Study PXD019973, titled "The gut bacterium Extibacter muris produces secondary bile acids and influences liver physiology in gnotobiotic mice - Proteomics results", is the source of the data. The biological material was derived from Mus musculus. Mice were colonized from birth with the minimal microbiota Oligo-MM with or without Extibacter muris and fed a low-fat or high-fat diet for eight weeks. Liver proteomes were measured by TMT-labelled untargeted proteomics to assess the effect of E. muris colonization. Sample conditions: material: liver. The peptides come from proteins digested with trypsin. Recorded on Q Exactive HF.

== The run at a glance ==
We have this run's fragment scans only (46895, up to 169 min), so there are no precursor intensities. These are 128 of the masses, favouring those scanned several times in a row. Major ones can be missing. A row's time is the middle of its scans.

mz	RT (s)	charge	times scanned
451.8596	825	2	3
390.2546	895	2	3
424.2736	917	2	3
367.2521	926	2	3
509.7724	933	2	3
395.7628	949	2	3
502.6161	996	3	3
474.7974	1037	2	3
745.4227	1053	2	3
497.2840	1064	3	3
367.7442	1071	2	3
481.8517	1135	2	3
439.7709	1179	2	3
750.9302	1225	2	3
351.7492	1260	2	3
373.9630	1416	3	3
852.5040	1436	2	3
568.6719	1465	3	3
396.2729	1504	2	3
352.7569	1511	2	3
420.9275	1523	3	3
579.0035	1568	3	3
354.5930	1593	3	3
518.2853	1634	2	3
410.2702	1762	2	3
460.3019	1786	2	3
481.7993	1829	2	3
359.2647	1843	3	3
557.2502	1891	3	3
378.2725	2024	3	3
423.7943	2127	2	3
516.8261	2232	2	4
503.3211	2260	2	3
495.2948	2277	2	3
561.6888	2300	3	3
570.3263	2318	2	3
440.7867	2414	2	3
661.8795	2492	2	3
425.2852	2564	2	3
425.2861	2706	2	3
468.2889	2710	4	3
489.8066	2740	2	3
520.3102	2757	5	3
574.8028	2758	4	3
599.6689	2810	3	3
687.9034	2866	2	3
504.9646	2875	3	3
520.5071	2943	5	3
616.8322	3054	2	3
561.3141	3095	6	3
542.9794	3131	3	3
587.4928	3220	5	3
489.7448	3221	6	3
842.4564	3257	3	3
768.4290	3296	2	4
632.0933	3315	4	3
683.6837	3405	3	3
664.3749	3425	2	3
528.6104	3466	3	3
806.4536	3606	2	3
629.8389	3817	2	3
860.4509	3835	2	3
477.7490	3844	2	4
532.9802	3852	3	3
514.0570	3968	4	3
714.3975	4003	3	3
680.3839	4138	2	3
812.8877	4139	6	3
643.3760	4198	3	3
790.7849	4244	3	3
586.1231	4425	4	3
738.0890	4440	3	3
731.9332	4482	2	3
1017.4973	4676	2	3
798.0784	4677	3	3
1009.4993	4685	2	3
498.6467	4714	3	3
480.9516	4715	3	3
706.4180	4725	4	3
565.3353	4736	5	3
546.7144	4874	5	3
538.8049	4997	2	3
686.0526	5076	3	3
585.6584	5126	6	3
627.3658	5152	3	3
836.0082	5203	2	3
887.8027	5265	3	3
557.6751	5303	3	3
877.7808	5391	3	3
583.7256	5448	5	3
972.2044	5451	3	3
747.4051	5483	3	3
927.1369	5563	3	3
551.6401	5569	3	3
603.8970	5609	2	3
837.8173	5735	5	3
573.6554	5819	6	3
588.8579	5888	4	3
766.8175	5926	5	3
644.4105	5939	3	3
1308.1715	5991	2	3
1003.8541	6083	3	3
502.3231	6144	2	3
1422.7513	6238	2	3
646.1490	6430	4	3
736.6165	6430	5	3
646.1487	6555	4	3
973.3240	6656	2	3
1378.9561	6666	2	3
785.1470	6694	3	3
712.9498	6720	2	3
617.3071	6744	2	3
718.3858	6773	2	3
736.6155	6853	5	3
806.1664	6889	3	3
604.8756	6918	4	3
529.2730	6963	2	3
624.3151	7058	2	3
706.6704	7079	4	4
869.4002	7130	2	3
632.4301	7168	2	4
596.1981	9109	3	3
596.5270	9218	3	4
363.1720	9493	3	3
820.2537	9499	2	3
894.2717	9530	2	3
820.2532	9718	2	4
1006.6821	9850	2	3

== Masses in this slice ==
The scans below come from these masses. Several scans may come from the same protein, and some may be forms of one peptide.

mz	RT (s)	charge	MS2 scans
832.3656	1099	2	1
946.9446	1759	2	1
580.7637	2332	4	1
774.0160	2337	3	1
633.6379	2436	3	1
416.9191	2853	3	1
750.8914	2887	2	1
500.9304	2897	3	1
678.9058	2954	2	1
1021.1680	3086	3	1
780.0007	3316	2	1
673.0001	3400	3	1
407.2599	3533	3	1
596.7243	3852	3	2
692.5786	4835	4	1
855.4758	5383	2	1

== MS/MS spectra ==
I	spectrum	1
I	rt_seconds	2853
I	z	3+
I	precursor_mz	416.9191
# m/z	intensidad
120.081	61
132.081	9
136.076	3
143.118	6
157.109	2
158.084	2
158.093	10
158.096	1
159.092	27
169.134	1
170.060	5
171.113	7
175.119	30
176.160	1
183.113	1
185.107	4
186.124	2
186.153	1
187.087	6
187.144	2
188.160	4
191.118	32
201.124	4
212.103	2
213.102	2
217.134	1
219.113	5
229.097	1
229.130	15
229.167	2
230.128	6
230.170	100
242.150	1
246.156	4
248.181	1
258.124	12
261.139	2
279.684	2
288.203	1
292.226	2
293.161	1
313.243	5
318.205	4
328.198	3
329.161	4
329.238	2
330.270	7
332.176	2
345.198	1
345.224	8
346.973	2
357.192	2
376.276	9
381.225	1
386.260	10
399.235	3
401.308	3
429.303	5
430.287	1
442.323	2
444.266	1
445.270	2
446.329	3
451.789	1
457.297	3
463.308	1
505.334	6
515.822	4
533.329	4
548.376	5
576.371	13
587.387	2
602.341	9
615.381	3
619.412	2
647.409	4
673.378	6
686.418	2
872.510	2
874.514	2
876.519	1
Peak labels: {"175.12": "y1", "246.16": "y2", "345.22": "y3", "602.34": "y5", "673.38": "y6", "515.82": "y7²⁺", "219.11": "b2", "576.37": "b3", "647.41": "b4", "157.11": "y1-H2O", "158.09": "y1-NH3", "229.13": "y2-NH3", "328.20": "y3-NH3", "399.24": "y4-NH3", "293.16": "y5-NH3²⁺", "279.68": "b3-H2O²⁺", "191.12": "a2", "548.38": "a3", "619.41": "a4", "143.12": "internal AV-CO", "171.11": "internal AV", "230.13": "internal AW-CO", "242.15": "internal AVA", "258.12": "internal AW", "329.16": "internal AWA", "357.19": "internal WAV", "401.31": "internal K[+229.1629]A-CO", "429.30": "internal K[+229.1629]A", "505.33": "internal FK[+229.1629]", "615.38": "internal K[+229.1629]AW", "686.42": "internal K[+229.1629]AWA", "120.08": "Imm-F", "159.09": "Imm-W", "230.17": "tag ion"}
Top hit: AFK[+229.1629]AWAVAR 99%
From: Albumin (Alb, P07724)

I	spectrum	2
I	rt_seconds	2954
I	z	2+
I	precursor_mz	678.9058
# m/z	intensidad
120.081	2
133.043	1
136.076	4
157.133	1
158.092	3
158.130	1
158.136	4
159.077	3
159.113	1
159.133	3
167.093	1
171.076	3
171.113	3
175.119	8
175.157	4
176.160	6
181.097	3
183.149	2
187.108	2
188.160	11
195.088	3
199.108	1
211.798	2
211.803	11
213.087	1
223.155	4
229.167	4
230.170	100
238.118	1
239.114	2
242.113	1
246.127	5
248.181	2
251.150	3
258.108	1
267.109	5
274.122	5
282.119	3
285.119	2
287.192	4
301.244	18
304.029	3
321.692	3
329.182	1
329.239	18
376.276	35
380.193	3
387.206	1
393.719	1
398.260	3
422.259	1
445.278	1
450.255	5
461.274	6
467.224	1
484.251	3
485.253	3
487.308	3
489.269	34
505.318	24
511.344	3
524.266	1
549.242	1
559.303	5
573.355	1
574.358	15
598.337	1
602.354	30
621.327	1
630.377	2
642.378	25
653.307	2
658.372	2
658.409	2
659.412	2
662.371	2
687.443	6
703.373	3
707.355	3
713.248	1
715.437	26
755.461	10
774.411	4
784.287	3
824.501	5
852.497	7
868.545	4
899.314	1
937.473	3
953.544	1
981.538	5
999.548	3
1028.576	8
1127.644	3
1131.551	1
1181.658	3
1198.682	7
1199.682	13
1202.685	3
Peak labels: {"376.28": "y1", "505.32": "y2", "642.38": "y3", "755.46": "y4", "868.55": "y5", "1028.58": "y6", "329.24": "b1", "489.27": "b2", "602.35": "b3", "715.44": "b4", "852.50": "b5", "981.54": "b6", "487.31": "y2-H2O", "301.24": "a1", "461.27": "a2", "574.36": "a3", "687.44": "a4", "824.50": "a5", "953.54": "a6", "223.16": "internal LH-CO", "239.11": "internal HE-CO", "246.13": "internal C[+57.0215]L-CO", "251.15": "internal LH", "267.11": "internal HE", "274.12": "internal C[+57.0215]L", "380.19": "internal LHE", "387.21": "internal C[+57.0215]LL", "524.27": "internal C[+57.0215]LLH", "133.04": "Imm-C(cam)", "230.17": "tag ion"}
Top hit: [+229.1629]-VC[+57.0215]LLHEK[+229.1629] 99%
From: Albumin (Alb, P07724)

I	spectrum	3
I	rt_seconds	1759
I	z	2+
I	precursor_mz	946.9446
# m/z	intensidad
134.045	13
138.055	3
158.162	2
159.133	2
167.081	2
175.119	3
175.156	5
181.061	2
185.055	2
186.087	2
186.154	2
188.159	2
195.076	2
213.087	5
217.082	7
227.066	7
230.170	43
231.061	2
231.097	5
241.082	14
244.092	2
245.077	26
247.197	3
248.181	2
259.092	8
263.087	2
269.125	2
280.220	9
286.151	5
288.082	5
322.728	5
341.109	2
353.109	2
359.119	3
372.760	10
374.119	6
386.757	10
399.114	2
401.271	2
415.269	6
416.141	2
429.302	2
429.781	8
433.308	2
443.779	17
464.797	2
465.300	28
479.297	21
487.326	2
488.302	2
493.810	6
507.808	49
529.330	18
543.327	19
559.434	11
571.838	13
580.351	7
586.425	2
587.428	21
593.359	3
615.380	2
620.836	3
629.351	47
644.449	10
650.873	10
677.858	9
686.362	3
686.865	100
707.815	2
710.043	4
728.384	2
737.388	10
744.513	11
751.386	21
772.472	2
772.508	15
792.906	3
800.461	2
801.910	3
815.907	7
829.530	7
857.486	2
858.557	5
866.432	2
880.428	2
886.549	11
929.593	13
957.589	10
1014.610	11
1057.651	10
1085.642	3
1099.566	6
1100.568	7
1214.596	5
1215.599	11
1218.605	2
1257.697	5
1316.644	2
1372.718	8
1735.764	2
Peak labels: {"134.05": "y1", "263.09": "y2", "587.43": "b1", "644.45": "b2", "772.51": "b3", "829.53": "b4", "886.55": "b5", "957.59": "b6", "1014.61": "b7", "507.81": "b7²⁺", "1085.64": "b8", "543.33": "b8²⁺", "571.84": "b9²⁺", "1257.70": "b10", "629.35": "b10²⁺", "1372.72": "b11", "686.87": "b11²⁺", "751.39": "b12²⁺", "815.91": "b13²⁺", "880.43": "b14²⁺", "245.08": "y2-H2O", "374.12": "y3-H2O", "620.84": "b10-NH3²⁺", "677.86": "b11-H2O²⁺", "559.43": "a1", "744.51": "a3", "858.56": "a5", "929.59": "a6", "1057.65": "a8", "186.09": "internal GQ", "231.06": "internal DD", "231.10": "internal EE-CO", "241.08": "internal EE-H2O", "244.09": "internal AGD", "259.09": "internal EE", "288.08": "internal GDD", "359.12": "internal AGDD", "230.17": "tag ion"}
Top hit: [+229.1629]-K[+229.1629]GQGGAGAGDDEEED 99%
From: Small ribosomal subunit protein uS4 (Rps9, Q6ZWN5)

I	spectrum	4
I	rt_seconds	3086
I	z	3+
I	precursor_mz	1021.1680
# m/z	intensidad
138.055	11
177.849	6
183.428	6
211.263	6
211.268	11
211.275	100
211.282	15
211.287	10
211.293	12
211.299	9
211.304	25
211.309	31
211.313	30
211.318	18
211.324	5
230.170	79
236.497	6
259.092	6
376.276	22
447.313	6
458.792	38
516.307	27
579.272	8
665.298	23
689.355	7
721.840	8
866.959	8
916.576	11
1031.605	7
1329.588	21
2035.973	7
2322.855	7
Peak labels: {"376.28": "y1", "447.31": "y2", "916.58": "y6", "458.79": "y6²⁺", "1031.61": "y7", "516.31": "y7²⁺", "689.36": "y10²⁺", "866.96": "y13²⁺", "579.27": "b7²⁺", "1329.59": "b9", "665.30": "b9²⁺", "721.84": "b10²⁺", "230.17": "tag ion"}
Top hit: VNK[+229.1629]EC[+57.0215]C[+57.0215]HGDLLEC[+57.0215]ADDRAELAK[+229.1629] 90%
From: Albumin (Alb, P07724)

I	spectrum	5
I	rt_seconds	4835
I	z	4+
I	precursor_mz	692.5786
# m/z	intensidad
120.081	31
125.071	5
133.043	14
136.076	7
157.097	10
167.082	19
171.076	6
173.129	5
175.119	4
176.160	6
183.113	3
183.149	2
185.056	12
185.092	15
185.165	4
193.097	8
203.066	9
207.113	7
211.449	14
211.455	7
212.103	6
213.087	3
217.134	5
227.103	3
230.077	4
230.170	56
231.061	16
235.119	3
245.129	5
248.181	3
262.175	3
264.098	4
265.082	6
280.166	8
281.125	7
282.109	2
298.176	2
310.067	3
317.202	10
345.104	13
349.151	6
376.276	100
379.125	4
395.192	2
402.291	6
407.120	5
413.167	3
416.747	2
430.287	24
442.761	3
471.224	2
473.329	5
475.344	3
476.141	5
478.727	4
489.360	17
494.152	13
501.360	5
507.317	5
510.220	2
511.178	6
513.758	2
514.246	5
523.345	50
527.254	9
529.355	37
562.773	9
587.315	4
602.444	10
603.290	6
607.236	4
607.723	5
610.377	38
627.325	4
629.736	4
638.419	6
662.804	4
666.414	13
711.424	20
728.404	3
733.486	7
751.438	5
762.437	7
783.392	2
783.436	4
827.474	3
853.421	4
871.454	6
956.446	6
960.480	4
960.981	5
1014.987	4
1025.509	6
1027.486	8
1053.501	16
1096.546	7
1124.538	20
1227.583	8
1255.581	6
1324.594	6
Peak labels: {"376.28": "y1", "523.35": "y2", "262.18": "y2²⁺", "610.38": "y3", "711.42": "y4", "871.45": "y5", "1014.99": "y15²⁺", "231.06": "b2", "345.10": "b3", "511.18": "b5-H2O", "203.07": "a2", "280.17": "internal PSL-H2O", "298.18": "internal PSL", "471.22": "internal PPFE", "627.33": "internal PPFER", "120.08": "Imm-F", "133.04": "Imm-C(cam)", "230.17": "tag ion"}
Top hit: DDNPSLPPFERPEAEAMC[+57.0215]TSFK[+229.1629] 90%
From: Albumin (Alb, P07724)

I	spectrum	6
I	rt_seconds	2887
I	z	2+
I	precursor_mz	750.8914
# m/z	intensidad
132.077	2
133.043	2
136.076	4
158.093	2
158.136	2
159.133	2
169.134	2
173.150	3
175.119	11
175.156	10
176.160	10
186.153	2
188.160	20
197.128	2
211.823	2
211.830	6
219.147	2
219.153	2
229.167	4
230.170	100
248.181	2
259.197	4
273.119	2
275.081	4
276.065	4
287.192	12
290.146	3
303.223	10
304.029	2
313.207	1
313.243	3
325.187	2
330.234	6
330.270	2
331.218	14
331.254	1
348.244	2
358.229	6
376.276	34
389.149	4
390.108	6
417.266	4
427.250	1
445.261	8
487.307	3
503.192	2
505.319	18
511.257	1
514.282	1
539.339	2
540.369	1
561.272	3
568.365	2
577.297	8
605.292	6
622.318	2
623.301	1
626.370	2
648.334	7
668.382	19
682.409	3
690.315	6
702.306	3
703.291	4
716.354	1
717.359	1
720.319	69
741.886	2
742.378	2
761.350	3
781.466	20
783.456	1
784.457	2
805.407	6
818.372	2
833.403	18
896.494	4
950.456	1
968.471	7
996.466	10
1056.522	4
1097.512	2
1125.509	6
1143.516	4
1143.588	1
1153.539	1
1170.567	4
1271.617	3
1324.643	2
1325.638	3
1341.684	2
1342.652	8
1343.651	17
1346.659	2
Peak labels: {"376.28": "y1", "505.32": "y2", "668.38": "y3", "781.47": "y4", "896.49": "y5", "1056.52": "y6", "1170.57": "y7", "331.22": "b1", "445.26": "b2", "605.29": "b3", "720.32": "b4", "833.40": "b5", "996.47": "b6", "1125.51": "b7", "487.31": "y2-H2O", "1153.54": "y7-NH3", "427.25": "b2-H2O", "702.31": "b4-H2O", "703.29": "b4-NH3", "303.22": "a1", "417.27": "a2", "577.30": "a3", "805.41": "a5", "968.47": "a6", "1097.51": "a7", "741.89": "precursor-H2O²⁺", "742.38": "precursor-NH3²⁺", "275.08": "internal NC[+57.0215]", "276.07": "internal C[+57.0215]D", "389.15": "internal C[+57.0215]DL", "390.11": "internal NC[+57.0215]D", "503.19": "internal NC[+57.0215]DL", "133.04": "Imm-C(cam)", "136.08": "Imm-Y", "230.17": "tag ion"}
Top hit: [+229.1629]-TNC[+57.0215]DLYEK[+229.1629] 99%
From: Albumin (Alb, P07724)
Likely also present: [+229.1629]-GAPLNTPVTEDR (2+, m/z 749.91): y1 175.12, y2 290.15, b2 358.23, b4 568.37, b5 682.41, y6 716.35, b6 783.46

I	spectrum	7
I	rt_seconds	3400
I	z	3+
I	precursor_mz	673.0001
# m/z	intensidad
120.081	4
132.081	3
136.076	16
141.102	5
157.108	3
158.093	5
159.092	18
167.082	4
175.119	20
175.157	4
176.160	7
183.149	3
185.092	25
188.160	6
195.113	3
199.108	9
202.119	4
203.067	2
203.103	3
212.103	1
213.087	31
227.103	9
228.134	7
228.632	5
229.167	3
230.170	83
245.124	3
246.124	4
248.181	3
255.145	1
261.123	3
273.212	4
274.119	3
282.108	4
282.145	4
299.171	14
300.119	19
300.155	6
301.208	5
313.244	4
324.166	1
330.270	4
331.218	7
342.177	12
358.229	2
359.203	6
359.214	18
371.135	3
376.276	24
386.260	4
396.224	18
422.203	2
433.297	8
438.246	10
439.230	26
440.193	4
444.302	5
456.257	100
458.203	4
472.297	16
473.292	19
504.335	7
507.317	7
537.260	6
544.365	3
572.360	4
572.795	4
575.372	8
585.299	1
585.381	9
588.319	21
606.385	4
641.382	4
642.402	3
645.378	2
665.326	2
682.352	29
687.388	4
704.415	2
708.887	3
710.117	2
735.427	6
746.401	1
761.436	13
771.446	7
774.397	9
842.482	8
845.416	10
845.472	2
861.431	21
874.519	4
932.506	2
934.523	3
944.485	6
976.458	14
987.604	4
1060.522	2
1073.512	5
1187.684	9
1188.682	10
Peak labels: {"175.12": "y1", "359.20": "y3", "456.26": "y4", "228.63": "y4²⁺", "585.30": "y5", "682.35": "y6", "845.42": "y7", "944.49": "y8", "708.89": "y10²⁺", "213.09": "b2", "300.12": "b3", "1073.51": "b7", "537.26": "b7²⁺", "157.11": "y1-H2O", "158.09": "y1-NH3", "245.12": "y2-NH3", "342.18": "y3-NH3", "438.25": "y4-H2O", "439.23": "y4-NH3", "665.33": "y6-NH3", "282.11": "b3-H2O", "185.09": "a2", "282.15": "internal PPS", "572.36": "internal K[+229.1629]DV", "588.32": "internal DK[+229.1629]D", "687.39": "internal DK[+229.1629]DV", "735.43": "internal K[+229.1629]DVY", "746.40": "internal SWDK[+229.1629]", "774.40": "internal WDK[+229.1629]D", "136.08": "Imm-Y", "159.09": "Imm-W", "230.17": "tag ion"}
Top hit: PDSWDK[+229.1629]DVYPEPPSR 99%
From: NADH dehydrogenase [ubiquinone] 1 beta subcomplex subunit 10 (Ndufb10, Q9DCS9)

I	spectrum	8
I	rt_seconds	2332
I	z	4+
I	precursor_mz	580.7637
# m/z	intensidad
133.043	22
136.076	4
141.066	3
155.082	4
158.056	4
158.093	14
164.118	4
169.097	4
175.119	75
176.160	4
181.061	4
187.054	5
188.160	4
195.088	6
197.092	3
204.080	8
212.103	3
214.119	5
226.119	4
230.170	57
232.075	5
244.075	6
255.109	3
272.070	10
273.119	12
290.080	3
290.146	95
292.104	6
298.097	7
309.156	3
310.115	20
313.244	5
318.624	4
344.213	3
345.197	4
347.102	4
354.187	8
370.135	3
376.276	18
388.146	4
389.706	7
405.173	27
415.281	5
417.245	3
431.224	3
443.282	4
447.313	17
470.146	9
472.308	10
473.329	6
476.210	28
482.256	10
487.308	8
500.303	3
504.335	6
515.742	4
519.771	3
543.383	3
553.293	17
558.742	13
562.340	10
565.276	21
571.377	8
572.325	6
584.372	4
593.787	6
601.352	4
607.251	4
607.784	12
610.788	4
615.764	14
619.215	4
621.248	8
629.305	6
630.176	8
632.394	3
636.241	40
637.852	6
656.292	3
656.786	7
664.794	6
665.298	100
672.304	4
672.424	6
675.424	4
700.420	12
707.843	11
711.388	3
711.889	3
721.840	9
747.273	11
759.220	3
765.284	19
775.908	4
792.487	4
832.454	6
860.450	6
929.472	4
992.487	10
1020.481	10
Compared with scan 4, this peptide measures about 741.46 Da lighter. The peaks in common include that scan's b9²⁺ and b10²⁺. Moved by the same mass, divided by the ion's charge: that scan's y6 to 175.12 (y1 here), y7 to 290.15 (y2 here), y10²⁺ to 318.62 (y5²⁺ here).
Peak labels: {"175.12": "y1", "290.15": "y2", "405.17": "y3", "476.21": "y4", "636.24": "y5", "318.62": "y5²⁺", "765.28": "y6", "214.12": "b2", "571.38": "b3", "700.42": "b4", "860.45": "b5", "1020.48": "b6", "607.78": "b8²⁺", "665.30": "b9²⁺", "721.84": "b10²⁺", "158.09": "y1-NH3", "273.12": "y2-NH3", "388.15": "y3-NH3", "619.22": "y5-NH3", "310.12": "y5-NH3²⁺", "747.27": "y6-H2O", "197.09": "b2-NH3", "656.29": "b9-H2O²⁺", "656.79": "b9-NH3²⁺", "543.38": "a3", "672.42": "a4", "832.45": "a5", "992.49": "a6", "195.09": "internal HG", "204.08": "internal C[+57.0215]A-CO", "232.08": "internal C[+57.0215]A", "272.07": "internal EC[+57.0215]-H2O", "290.08": "internal EC[+57.0215]", "298.10": "internal C[+57.0215]H", "347.10": "internal C[+57.0215]AD", "470.15": "internal C[+57.0215]HGD", "472.31": "internal NK[+229.1629]", "487.31": "internal K[+229.1629]E", "601.35": "internal NK[+229.1629]E", "133.04": "Imm-C(cam)", "230.17": "tag ion"}
Top hit: VNK[+229.1629]EC[+57.0215]C[+57.0215]HGDLLEC[+57.0215]ADDR 99%
From: Albumin (Alb, P07724)

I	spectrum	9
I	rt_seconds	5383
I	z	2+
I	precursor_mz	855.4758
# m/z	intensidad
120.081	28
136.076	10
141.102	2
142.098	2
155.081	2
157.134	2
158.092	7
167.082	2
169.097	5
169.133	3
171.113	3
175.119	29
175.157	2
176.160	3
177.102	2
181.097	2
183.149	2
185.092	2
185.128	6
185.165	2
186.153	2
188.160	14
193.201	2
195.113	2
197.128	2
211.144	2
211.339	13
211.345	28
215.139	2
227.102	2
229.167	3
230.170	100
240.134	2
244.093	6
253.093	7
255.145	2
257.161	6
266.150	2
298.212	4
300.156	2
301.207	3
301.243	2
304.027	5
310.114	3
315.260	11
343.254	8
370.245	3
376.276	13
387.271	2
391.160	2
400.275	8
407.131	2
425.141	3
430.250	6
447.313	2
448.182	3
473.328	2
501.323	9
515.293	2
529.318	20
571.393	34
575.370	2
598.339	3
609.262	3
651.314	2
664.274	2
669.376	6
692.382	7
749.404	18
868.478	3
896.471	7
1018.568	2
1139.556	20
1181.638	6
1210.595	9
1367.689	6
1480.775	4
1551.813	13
Peak labels: {"175.12": "y1", "387.27": "y3", "571.39": "y5", "1018.57": "y9", "1181.64": "y10", "1367.69": "y12", "343.25": "b1", "400.28": "b2", "529.32": "b3", "692.38": "b4", "749.40": "b5", "896.47": "b6", "1139.56": "b8", "1210.60": "b9", "158.09": "y1-NH3", "257.16": "y2-NH3", "370.25": "y3-NH3", "315.26": "a1", "501.32": "a3", "868.48": "a6", "157.13": "internal AI-CO", "185.13": "internal AI", "244.09": "internal QN[+0.9840]", "298.21": "internal AIL", "300.16": "internal N[+0.9840]AI", "391.16": "internal FQN[+0.9840]", "448.18": "internal GFQN[+0.9840]", "120.08": "Imm-F", "136.08": "Imm-Y", "230.17": "tag ion"}
Top hit: [+229.1629]-LGEYGFQN[+0.9840]AILVR 98%
From: Albumin (Alb, P07724)

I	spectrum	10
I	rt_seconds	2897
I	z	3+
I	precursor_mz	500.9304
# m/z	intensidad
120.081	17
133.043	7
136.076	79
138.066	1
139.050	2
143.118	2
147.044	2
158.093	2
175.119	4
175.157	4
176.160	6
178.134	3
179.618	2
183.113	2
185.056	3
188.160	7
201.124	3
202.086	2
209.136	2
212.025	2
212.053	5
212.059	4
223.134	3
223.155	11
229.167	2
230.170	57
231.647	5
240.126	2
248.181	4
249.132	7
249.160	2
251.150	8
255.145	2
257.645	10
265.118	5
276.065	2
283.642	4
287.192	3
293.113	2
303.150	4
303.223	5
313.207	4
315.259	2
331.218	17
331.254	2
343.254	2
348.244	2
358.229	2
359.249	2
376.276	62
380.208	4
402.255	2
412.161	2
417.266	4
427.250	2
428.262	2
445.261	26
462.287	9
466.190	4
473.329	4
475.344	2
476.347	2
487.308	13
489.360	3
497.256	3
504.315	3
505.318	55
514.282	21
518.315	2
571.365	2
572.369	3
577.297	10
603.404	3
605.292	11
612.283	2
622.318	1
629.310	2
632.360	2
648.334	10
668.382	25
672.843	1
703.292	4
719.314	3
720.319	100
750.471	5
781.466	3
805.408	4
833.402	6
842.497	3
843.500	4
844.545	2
The same neutral mass as scan 6, at another charge and at about the same time. Shared peaks include scan 6's b2, b3, b4, b5, y1, y2, y3 and y4.
Peak labels: {"376.28": "y1", "505.32": "y2", "668.38": "y3", "781.47": "y4", "331.22": "b1", "445.26": "b2", "605.29": "b3", "720.32": "b4", "833.40": "b5", "359.25": "y1-NH3", "487.31": "y2-H2O", "427.25": "b2-H2O", "703.29": "b4-NH3", "303.22": "a1", "417.27": "a2", "577.30": "a3", "805.41": "a5", "265.12": "internal YE-CO", "276.07": "internal C[+57.0215]D", "293.11": "internal YE", "133.04": "Imm-C(cam)", "136.08": "Imm-Y", "230.17": "tag ion"}
Top hit: [+229.1629]-TNC[+57.0215]DLYEK[+229.1629] 99%
From: Albumin (Alb, P07724)

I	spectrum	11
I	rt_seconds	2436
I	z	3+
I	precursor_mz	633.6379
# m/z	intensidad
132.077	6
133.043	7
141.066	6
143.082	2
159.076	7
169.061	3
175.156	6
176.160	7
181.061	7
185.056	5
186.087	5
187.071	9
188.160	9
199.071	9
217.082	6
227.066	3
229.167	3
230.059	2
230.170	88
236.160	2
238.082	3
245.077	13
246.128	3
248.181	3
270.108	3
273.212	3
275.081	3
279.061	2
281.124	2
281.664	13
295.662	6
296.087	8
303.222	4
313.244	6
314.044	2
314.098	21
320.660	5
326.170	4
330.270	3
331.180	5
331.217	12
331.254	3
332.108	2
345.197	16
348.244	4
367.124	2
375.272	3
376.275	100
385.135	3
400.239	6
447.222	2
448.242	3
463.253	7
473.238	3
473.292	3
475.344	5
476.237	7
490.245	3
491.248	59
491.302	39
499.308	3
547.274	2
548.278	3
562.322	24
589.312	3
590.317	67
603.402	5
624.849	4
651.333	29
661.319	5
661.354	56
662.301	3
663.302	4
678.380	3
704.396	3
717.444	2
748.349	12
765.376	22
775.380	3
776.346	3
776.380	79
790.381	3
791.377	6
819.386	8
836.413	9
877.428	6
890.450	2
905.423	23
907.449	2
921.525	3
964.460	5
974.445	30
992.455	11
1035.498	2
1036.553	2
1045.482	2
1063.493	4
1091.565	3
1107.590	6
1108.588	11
Peak labels: {"376.28": "y1", "491.30": "y2", "651.33": "y3", "326.17": "y3²⁺", "765.38": "y4", "836.41": "y5", "907.45": "y6", "331.22": "b1", "491.25": "b2", "590.32": "b3", "661.35": "b4", "776.38": "b5", "905.42": "b6", "992.46": "b7", "1063.49": "b8", "473.29": "y2-H2O", "748.35": "y4-NH3", "819.39": "y5-NH3", "473.24": "b2-H2O", "974.45": "b7-H2O", "1045.48": "b8-H2O", "303.22": "a1", "463.25": "a2", "562.32": "a3", "877.43": "a6", "964.46": "a7", "1035.50": "a8", "141.07": "internal SA-H2O", "143.08": "internal AA", "159.08": "internal SA", "186.09": "internal AN", "187.07": "internal AD", "199.07": "internal ES-H2O", "217.08": "internal ES", "227.07": "internal DE-H2O", "245.08": "internal DE", "275.08": "internal NC[+57.0215]", "314.10": "internal DES-H2O", "332.11": "internal DES", "133.04": "Imm-C(cam)", "230.17": "tag ion"}
Top hit: [+229.1629]-TC[+57.0215]VADESAANC[+57.0215]DK[+229.1629] 99%
From: Albumin (Alb, P07724)
Likely also present: [+229.1629]-DMANQVK[+229.1629] (2+, m/z 632.36): y2 475.34, b2 476.24, b3 547.27, y3 603.40, b4 661.32, y4 717.44

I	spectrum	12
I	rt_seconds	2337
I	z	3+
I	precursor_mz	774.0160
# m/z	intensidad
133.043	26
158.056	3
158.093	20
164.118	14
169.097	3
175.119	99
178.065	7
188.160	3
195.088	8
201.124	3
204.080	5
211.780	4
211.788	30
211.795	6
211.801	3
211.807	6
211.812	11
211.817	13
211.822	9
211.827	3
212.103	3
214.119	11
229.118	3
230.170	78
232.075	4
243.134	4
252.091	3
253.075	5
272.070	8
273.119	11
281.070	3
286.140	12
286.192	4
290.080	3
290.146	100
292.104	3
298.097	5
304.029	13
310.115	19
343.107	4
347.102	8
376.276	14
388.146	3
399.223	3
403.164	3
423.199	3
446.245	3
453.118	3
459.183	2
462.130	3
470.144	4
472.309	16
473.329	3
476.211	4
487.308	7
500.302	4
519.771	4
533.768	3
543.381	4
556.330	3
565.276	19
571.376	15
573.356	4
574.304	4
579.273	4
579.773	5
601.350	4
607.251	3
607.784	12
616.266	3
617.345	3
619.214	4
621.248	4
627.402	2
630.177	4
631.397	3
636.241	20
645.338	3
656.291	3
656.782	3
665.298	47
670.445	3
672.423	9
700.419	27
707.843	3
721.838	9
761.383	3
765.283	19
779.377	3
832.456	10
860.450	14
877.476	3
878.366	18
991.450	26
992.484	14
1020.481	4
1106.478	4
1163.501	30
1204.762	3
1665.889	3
Same neutral mass as scan 8, at another charge and at about the same time. The peaks in common include that scan's b8²⁺, b9²⁺, b10²⁺, y1, y2, y4, y5 and y6.
Peak labels: {"175.12": "y1", "290.15": "y2", "476.21": "y4", "636.24": "y5", "765.28": "y6", "878.37": "y7", "991.45": "y8", "1106.48": "y9", "1163.50": "y10", "214.12": "b2", "571.38": "b3", "286.19": "b3²⁺", "700.42": "b4", "860.45": "b5", "1020.48": "b6", "579.27": "b7²⁺", "607.78": "b8²⁺", "665.30": "b9²⁺", "721.84": "b10²⁺", "158.09": "y1-NH3", "273.12": "y2-NH3", "388.15": "y3-NH3", "459.18": "y4-NH3", "619.21": "y5-NH3", "310.12": "y5-NH3²⁺", "656.29": "b9-H2O²⁺", "656.78": "b9-NH3²⁺", "543.38": "a3", "672.42": "a4", "832.46": "a5", "992.48": "a6", "195.09": "internal HG", "201.12": "internal DL-CO", "204.08": "internal C[+57.0215]A-CO", "229.12": "internal DL", "232.08": "internal C[+57.0215]A", "243.13": "internal LE", "272.07": "internal EC[+57.0215]-H2O", "286.14": "internal GDL", "290.08": "internal EC[+57.0215]", "298.10": "internal C[+57.0215]H", "347.10": "internal C[+57.0215]AD", "399.22": "internal GDLL", "403.16": "internal LEC[+57.0215]", "423.20": "internal HGDL", "462.13": "internal C[+57.0215]ADD", "470.14": "internal C[+57.0215]HGD", "472.31": "internal NK[+229.1629]", "487.31": "internal K[+229.1629]E", "601.35": "internal NK[+229.1629]E", "761.38": "internal NK[+229.1629]EC[+57.0215]", "133.04": "Imm-C(cam)", "230.17": "tag ion", "579.77": "b7²⁺+i"}
Top hit: VNK[+229.1629]EC[+57.0215]C[+57.0215]HGDLLEC[+57.0215]ADDR 99%
From: Albumin (Alb, P07724)

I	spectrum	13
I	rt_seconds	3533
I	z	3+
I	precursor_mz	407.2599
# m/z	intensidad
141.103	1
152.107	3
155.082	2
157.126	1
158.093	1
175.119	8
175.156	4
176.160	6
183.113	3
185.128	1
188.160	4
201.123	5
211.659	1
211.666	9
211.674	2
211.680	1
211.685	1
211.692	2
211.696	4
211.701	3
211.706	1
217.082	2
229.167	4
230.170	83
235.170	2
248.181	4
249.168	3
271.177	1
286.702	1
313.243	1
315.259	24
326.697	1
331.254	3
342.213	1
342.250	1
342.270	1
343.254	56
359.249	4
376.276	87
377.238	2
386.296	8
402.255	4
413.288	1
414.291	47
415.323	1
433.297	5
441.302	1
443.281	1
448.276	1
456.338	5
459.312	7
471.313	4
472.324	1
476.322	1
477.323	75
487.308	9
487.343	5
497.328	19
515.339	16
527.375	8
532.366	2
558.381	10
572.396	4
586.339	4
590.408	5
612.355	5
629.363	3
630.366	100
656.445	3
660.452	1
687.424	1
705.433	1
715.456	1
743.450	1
Peak labels: {"376.28": "y1", "477.32": "y2", "590.41": "y3", "705.43": "y4", "343.25": "b1", "414.29": "b2", "515.34": "b3", "630.37": "b4", "743.45": "b5", "359.25": "y1-NH3", "459.31": "y2-H2O", "572.40": "y3-H2O", "286.70": "y3-H2O²⁺", "687.42": "y4-H2O", "497.33": "b3-H2O", "612.36": "b4-H2O", "315.26": "a1", "386.30": "a2", "487.34": "a3", "715.46": "a5", "217.08": "internal TD", "230.17": "tag ion"}
Top hit: [+229.1629]-LATDLTK[+229.1629] 99%
From: Albumin (Alb, P07724)

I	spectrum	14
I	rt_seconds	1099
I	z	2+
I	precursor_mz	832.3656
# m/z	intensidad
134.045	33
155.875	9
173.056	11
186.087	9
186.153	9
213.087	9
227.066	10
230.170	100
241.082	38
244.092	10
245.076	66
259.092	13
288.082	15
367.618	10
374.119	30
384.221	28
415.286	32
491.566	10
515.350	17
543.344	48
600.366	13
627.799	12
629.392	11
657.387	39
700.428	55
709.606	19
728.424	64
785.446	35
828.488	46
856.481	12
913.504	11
Relative to scan 3, the neutral mass is about 229.16 Da lighter. Recurring here: that scan's y1. Moved by the same mass: that scan's b2 to 415.29, b3 to 543.34, b4 to 600.37, b5 to 657.39, b6 to 728.42.
Peak labels: {"134.05": "y1", "415.29": "b2", "543.34": "b3", "600.37": "b4", "657.39": "b5", "728.42": "b6", "785.45": "b7", "856.48": "b8", "913.50": "b9", "245.08": "y2-H2O", "374.12": "y3-H2O", "384.22": "b7-H2O²⁺", "627.80": "b12-H2O²⁺", "515.35": "a3", "629.39": "a5", "700.43": "a6", "828.49": "a8", "173.06": "internal GD", "186.09": "internal GQ", "241.08": "internal EE-H2O", "244.09": "internal AGD", "259.09": "internal EE", "288.08": "internal GDD", "230.17": "tag ion"}
Top hit: K[+229.1629]GQGGAGAGDDEEED 98%
From: Small ribosomal subunit protein uS4 (Rps9, Q6ZWN5)

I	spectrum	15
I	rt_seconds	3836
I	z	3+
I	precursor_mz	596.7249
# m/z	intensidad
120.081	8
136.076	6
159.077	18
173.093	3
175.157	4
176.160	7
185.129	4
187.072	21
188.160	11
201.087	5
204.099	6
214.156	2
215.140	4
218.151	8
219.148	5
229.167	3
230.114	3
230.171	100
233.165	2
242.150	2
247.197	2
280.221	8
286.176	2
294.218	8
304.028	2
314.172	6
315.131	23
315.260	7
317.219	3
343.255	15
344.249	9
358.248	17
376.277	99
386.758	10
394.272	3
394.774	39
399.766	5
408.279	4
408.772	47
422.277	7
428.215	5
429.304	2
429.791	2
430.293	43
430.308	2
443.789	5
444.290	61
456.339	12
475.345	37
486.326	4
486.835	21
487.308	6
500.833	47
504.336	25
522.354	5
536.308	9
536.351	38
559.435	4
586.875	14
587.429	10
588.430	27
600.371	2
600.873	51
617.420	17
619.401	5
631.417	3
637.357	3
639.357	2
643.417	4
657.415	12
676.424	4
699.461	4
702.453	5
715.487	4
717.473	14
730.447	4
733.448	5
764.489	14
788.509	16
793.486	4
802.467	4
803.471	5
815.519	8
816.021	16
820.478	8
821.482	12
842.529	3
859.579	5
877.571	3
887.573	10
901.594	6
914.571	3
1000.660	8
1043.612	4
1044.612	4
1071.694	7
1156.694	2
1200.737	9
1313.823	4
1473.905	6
Peak labels: {"376.28": "y1", "475.35": "y2", "588.43": "y3", "717.47": "y4", "788.51": "y5", "901.59": "y6", "587.43": "b1", "294.22": "b1²⁺", "715.49": "b2", "358.25": "b2²⁺", "408.77": "b3²⁺", "887.57": "b4", "444.29": "b4²⁺", "1000.66": "b5", "500.83": "b5²⁺", "1071.69": "b6", "536.35": "b6²⁺", "1200.74": "b7", "600.87": "b7²⁺", "1313.82": "b8", "657.42": "b8²⁺", "699.46": "y4-H2O", "399.77": "b3-H2O²⁺", "559.44": "a1", "859.58": "a4", "173.09": "internal TA", "185.13": "internal AL", "201.09": "internal AE", "230.11": "internal QT", "286.18": "internal TAL", "314.17": "internal LAE", "230.17": "tag ion"}
Top hit: [+229.1629]-K[+229.1629]QTALAELVK[+229.1629] 99%
From: Albumin (Alb, P07724)
Likely also present: [+229.1629]-IIYGGSVTGATC[+57.0215]K[+229.1629] (3+, m/z 595.67): b2 456.34, y2 536.31, b3 619.40, y3 637.36, b4 676.42, b5 733.45, b6 820.48

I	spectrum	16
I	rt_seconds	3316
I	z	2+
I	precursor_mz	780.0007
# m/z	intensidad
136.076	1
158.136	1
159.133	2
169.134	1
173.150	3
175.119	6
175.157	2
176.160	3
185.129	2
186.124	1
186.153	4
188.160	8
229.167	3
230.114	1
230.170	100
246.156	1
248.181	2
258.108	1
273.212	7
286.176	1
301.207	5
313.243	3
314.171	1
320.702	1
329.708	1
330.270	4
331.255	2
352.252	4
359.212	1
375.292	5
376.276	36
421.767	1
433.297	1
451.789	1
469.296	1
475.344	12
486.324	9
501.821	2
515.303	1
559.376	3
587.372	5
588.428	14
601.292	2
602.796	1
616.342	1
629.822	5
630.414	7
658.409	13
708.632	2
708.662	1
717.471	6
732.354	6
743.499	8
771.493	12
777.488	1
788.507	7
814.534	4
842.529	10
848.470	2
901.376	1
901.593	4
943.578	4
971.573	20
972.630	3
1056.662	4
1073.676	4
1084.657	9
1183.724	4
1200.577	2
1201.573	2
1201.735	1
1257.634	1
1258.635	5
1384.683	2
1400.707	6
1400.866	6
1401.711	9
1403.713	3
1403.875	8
Compared with scan 15, the neutral mass is about 229.17 Da lighter. Recurring here: scan 15's y1, y2, y3, y4, y5 and y6. Moved by the same mass, divided by the ion's charge: scan 15's b2 to 486.32, b4 to 658.41, b5 to 771.49, b6 to 842.53, b6²⁺ to 421.77.
Peak labels: {"376.28": "y1", "475.34": "y2", "588.43": "y3", "717.47": "y4", "788.51": "y5", "901.59": "y6", "972.63": "y7", "1073.68": "y8", "1201.74": "y9", "486.32": "b2", "587.37": "b3", "658.41": "b4", "771.49": "b5", "842.53": "b6", "421.77": "b6²⁺", "971.57": "b7", "1084.66": "b8", "1183.72": "b9", "469.30": "b2-NH3", "330.27": "a1", "559.38": "a3", "630.41": "a4", "743.50": "a5", "814.53": "a6", "943.58": "a7", "1056.66": "a8", "185.13": "internal AL", "230.11": "internal QT", "286.18": "internal TAL", "314.17": "internal LAE", "230.17": "tag ion"}
Top hit: K[+229.1629]QTALAELVK[+229.1629] 90%; else [+229.1629]-KQTALAELVK[+229.1629] 5%
From: Albumin (Alb, P07724)

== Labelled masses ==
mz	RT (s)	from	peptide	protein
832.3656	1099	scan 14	K[+229.1629]GQGGAGAGDDEEED	Rps9
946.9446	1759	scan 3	[+229.1629]-K[+229.1629]GQGGAGAGDDEEED	Rps9
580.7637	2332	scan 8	VNK[+229.1629]EC[+57.0215]C[+57.0215]HGDLLEC[+57.0215]ADDR	Alb
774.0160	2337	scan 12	VNK[+229.1629]EC[+57.0215]C[+57.0215]HGDLLEC[+57.0215]ADDR	Alb
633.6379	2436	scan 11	[+229.1629]-TC[+57.0215]VADESAANC[+57.0215]DK[+229.1629]	Alb
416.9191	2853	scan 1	AFK[+229.1629]AWAVAR	Alb
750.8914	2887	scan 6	[+229.1629]-TNC[+57.0215]DLYEK[+229.1629]	Alb
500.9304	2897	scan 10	[+229.1629]-TNC[+57.0215]DLYEK[+229.1629]	Alb
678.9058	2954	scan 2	[+229.1629]-VC[+57.0215]LLHEK[+229.1629]	Alb
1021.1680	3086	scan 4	VNK[+229.1629]EC[+57.0215]C[+57.0215]HGDLLEC[+57.0215]ADDRAELAK[+229.1629]	Alb
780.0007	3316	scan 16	K[+229.1629]QTALAELVK[+229.1629] (site uncertain)	Alb
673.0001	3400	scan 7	PDSWDK[+229.1629]DVYPEPPSR	Ndufb10
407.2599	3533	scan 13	[+229.1629]-LATDLTK[+229.1629]	Alb
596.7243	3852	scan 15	[+229.1629]-K[+229.1629]QTALAELVK[+229.1629]	Alb
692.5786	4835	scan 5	DDNPSLPPFERPEAEAMC[+57.0215]TSFK[+229.1629]	Alb
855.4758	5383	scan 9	[+229.1629]-LGEYGFQN[+0.9840]AILVR	Alb

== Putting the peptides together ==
- Scans 1, 2, 4, 5, 6, 8, 9, 10, 11, 12, 13, 15 and 16: 10 peptides of Albumin (Alb, P07724). These scans cover residues 76-88, 131-152, 234-242, 258-286, 414-434, 484-490 and 549-558 of its 608 residues.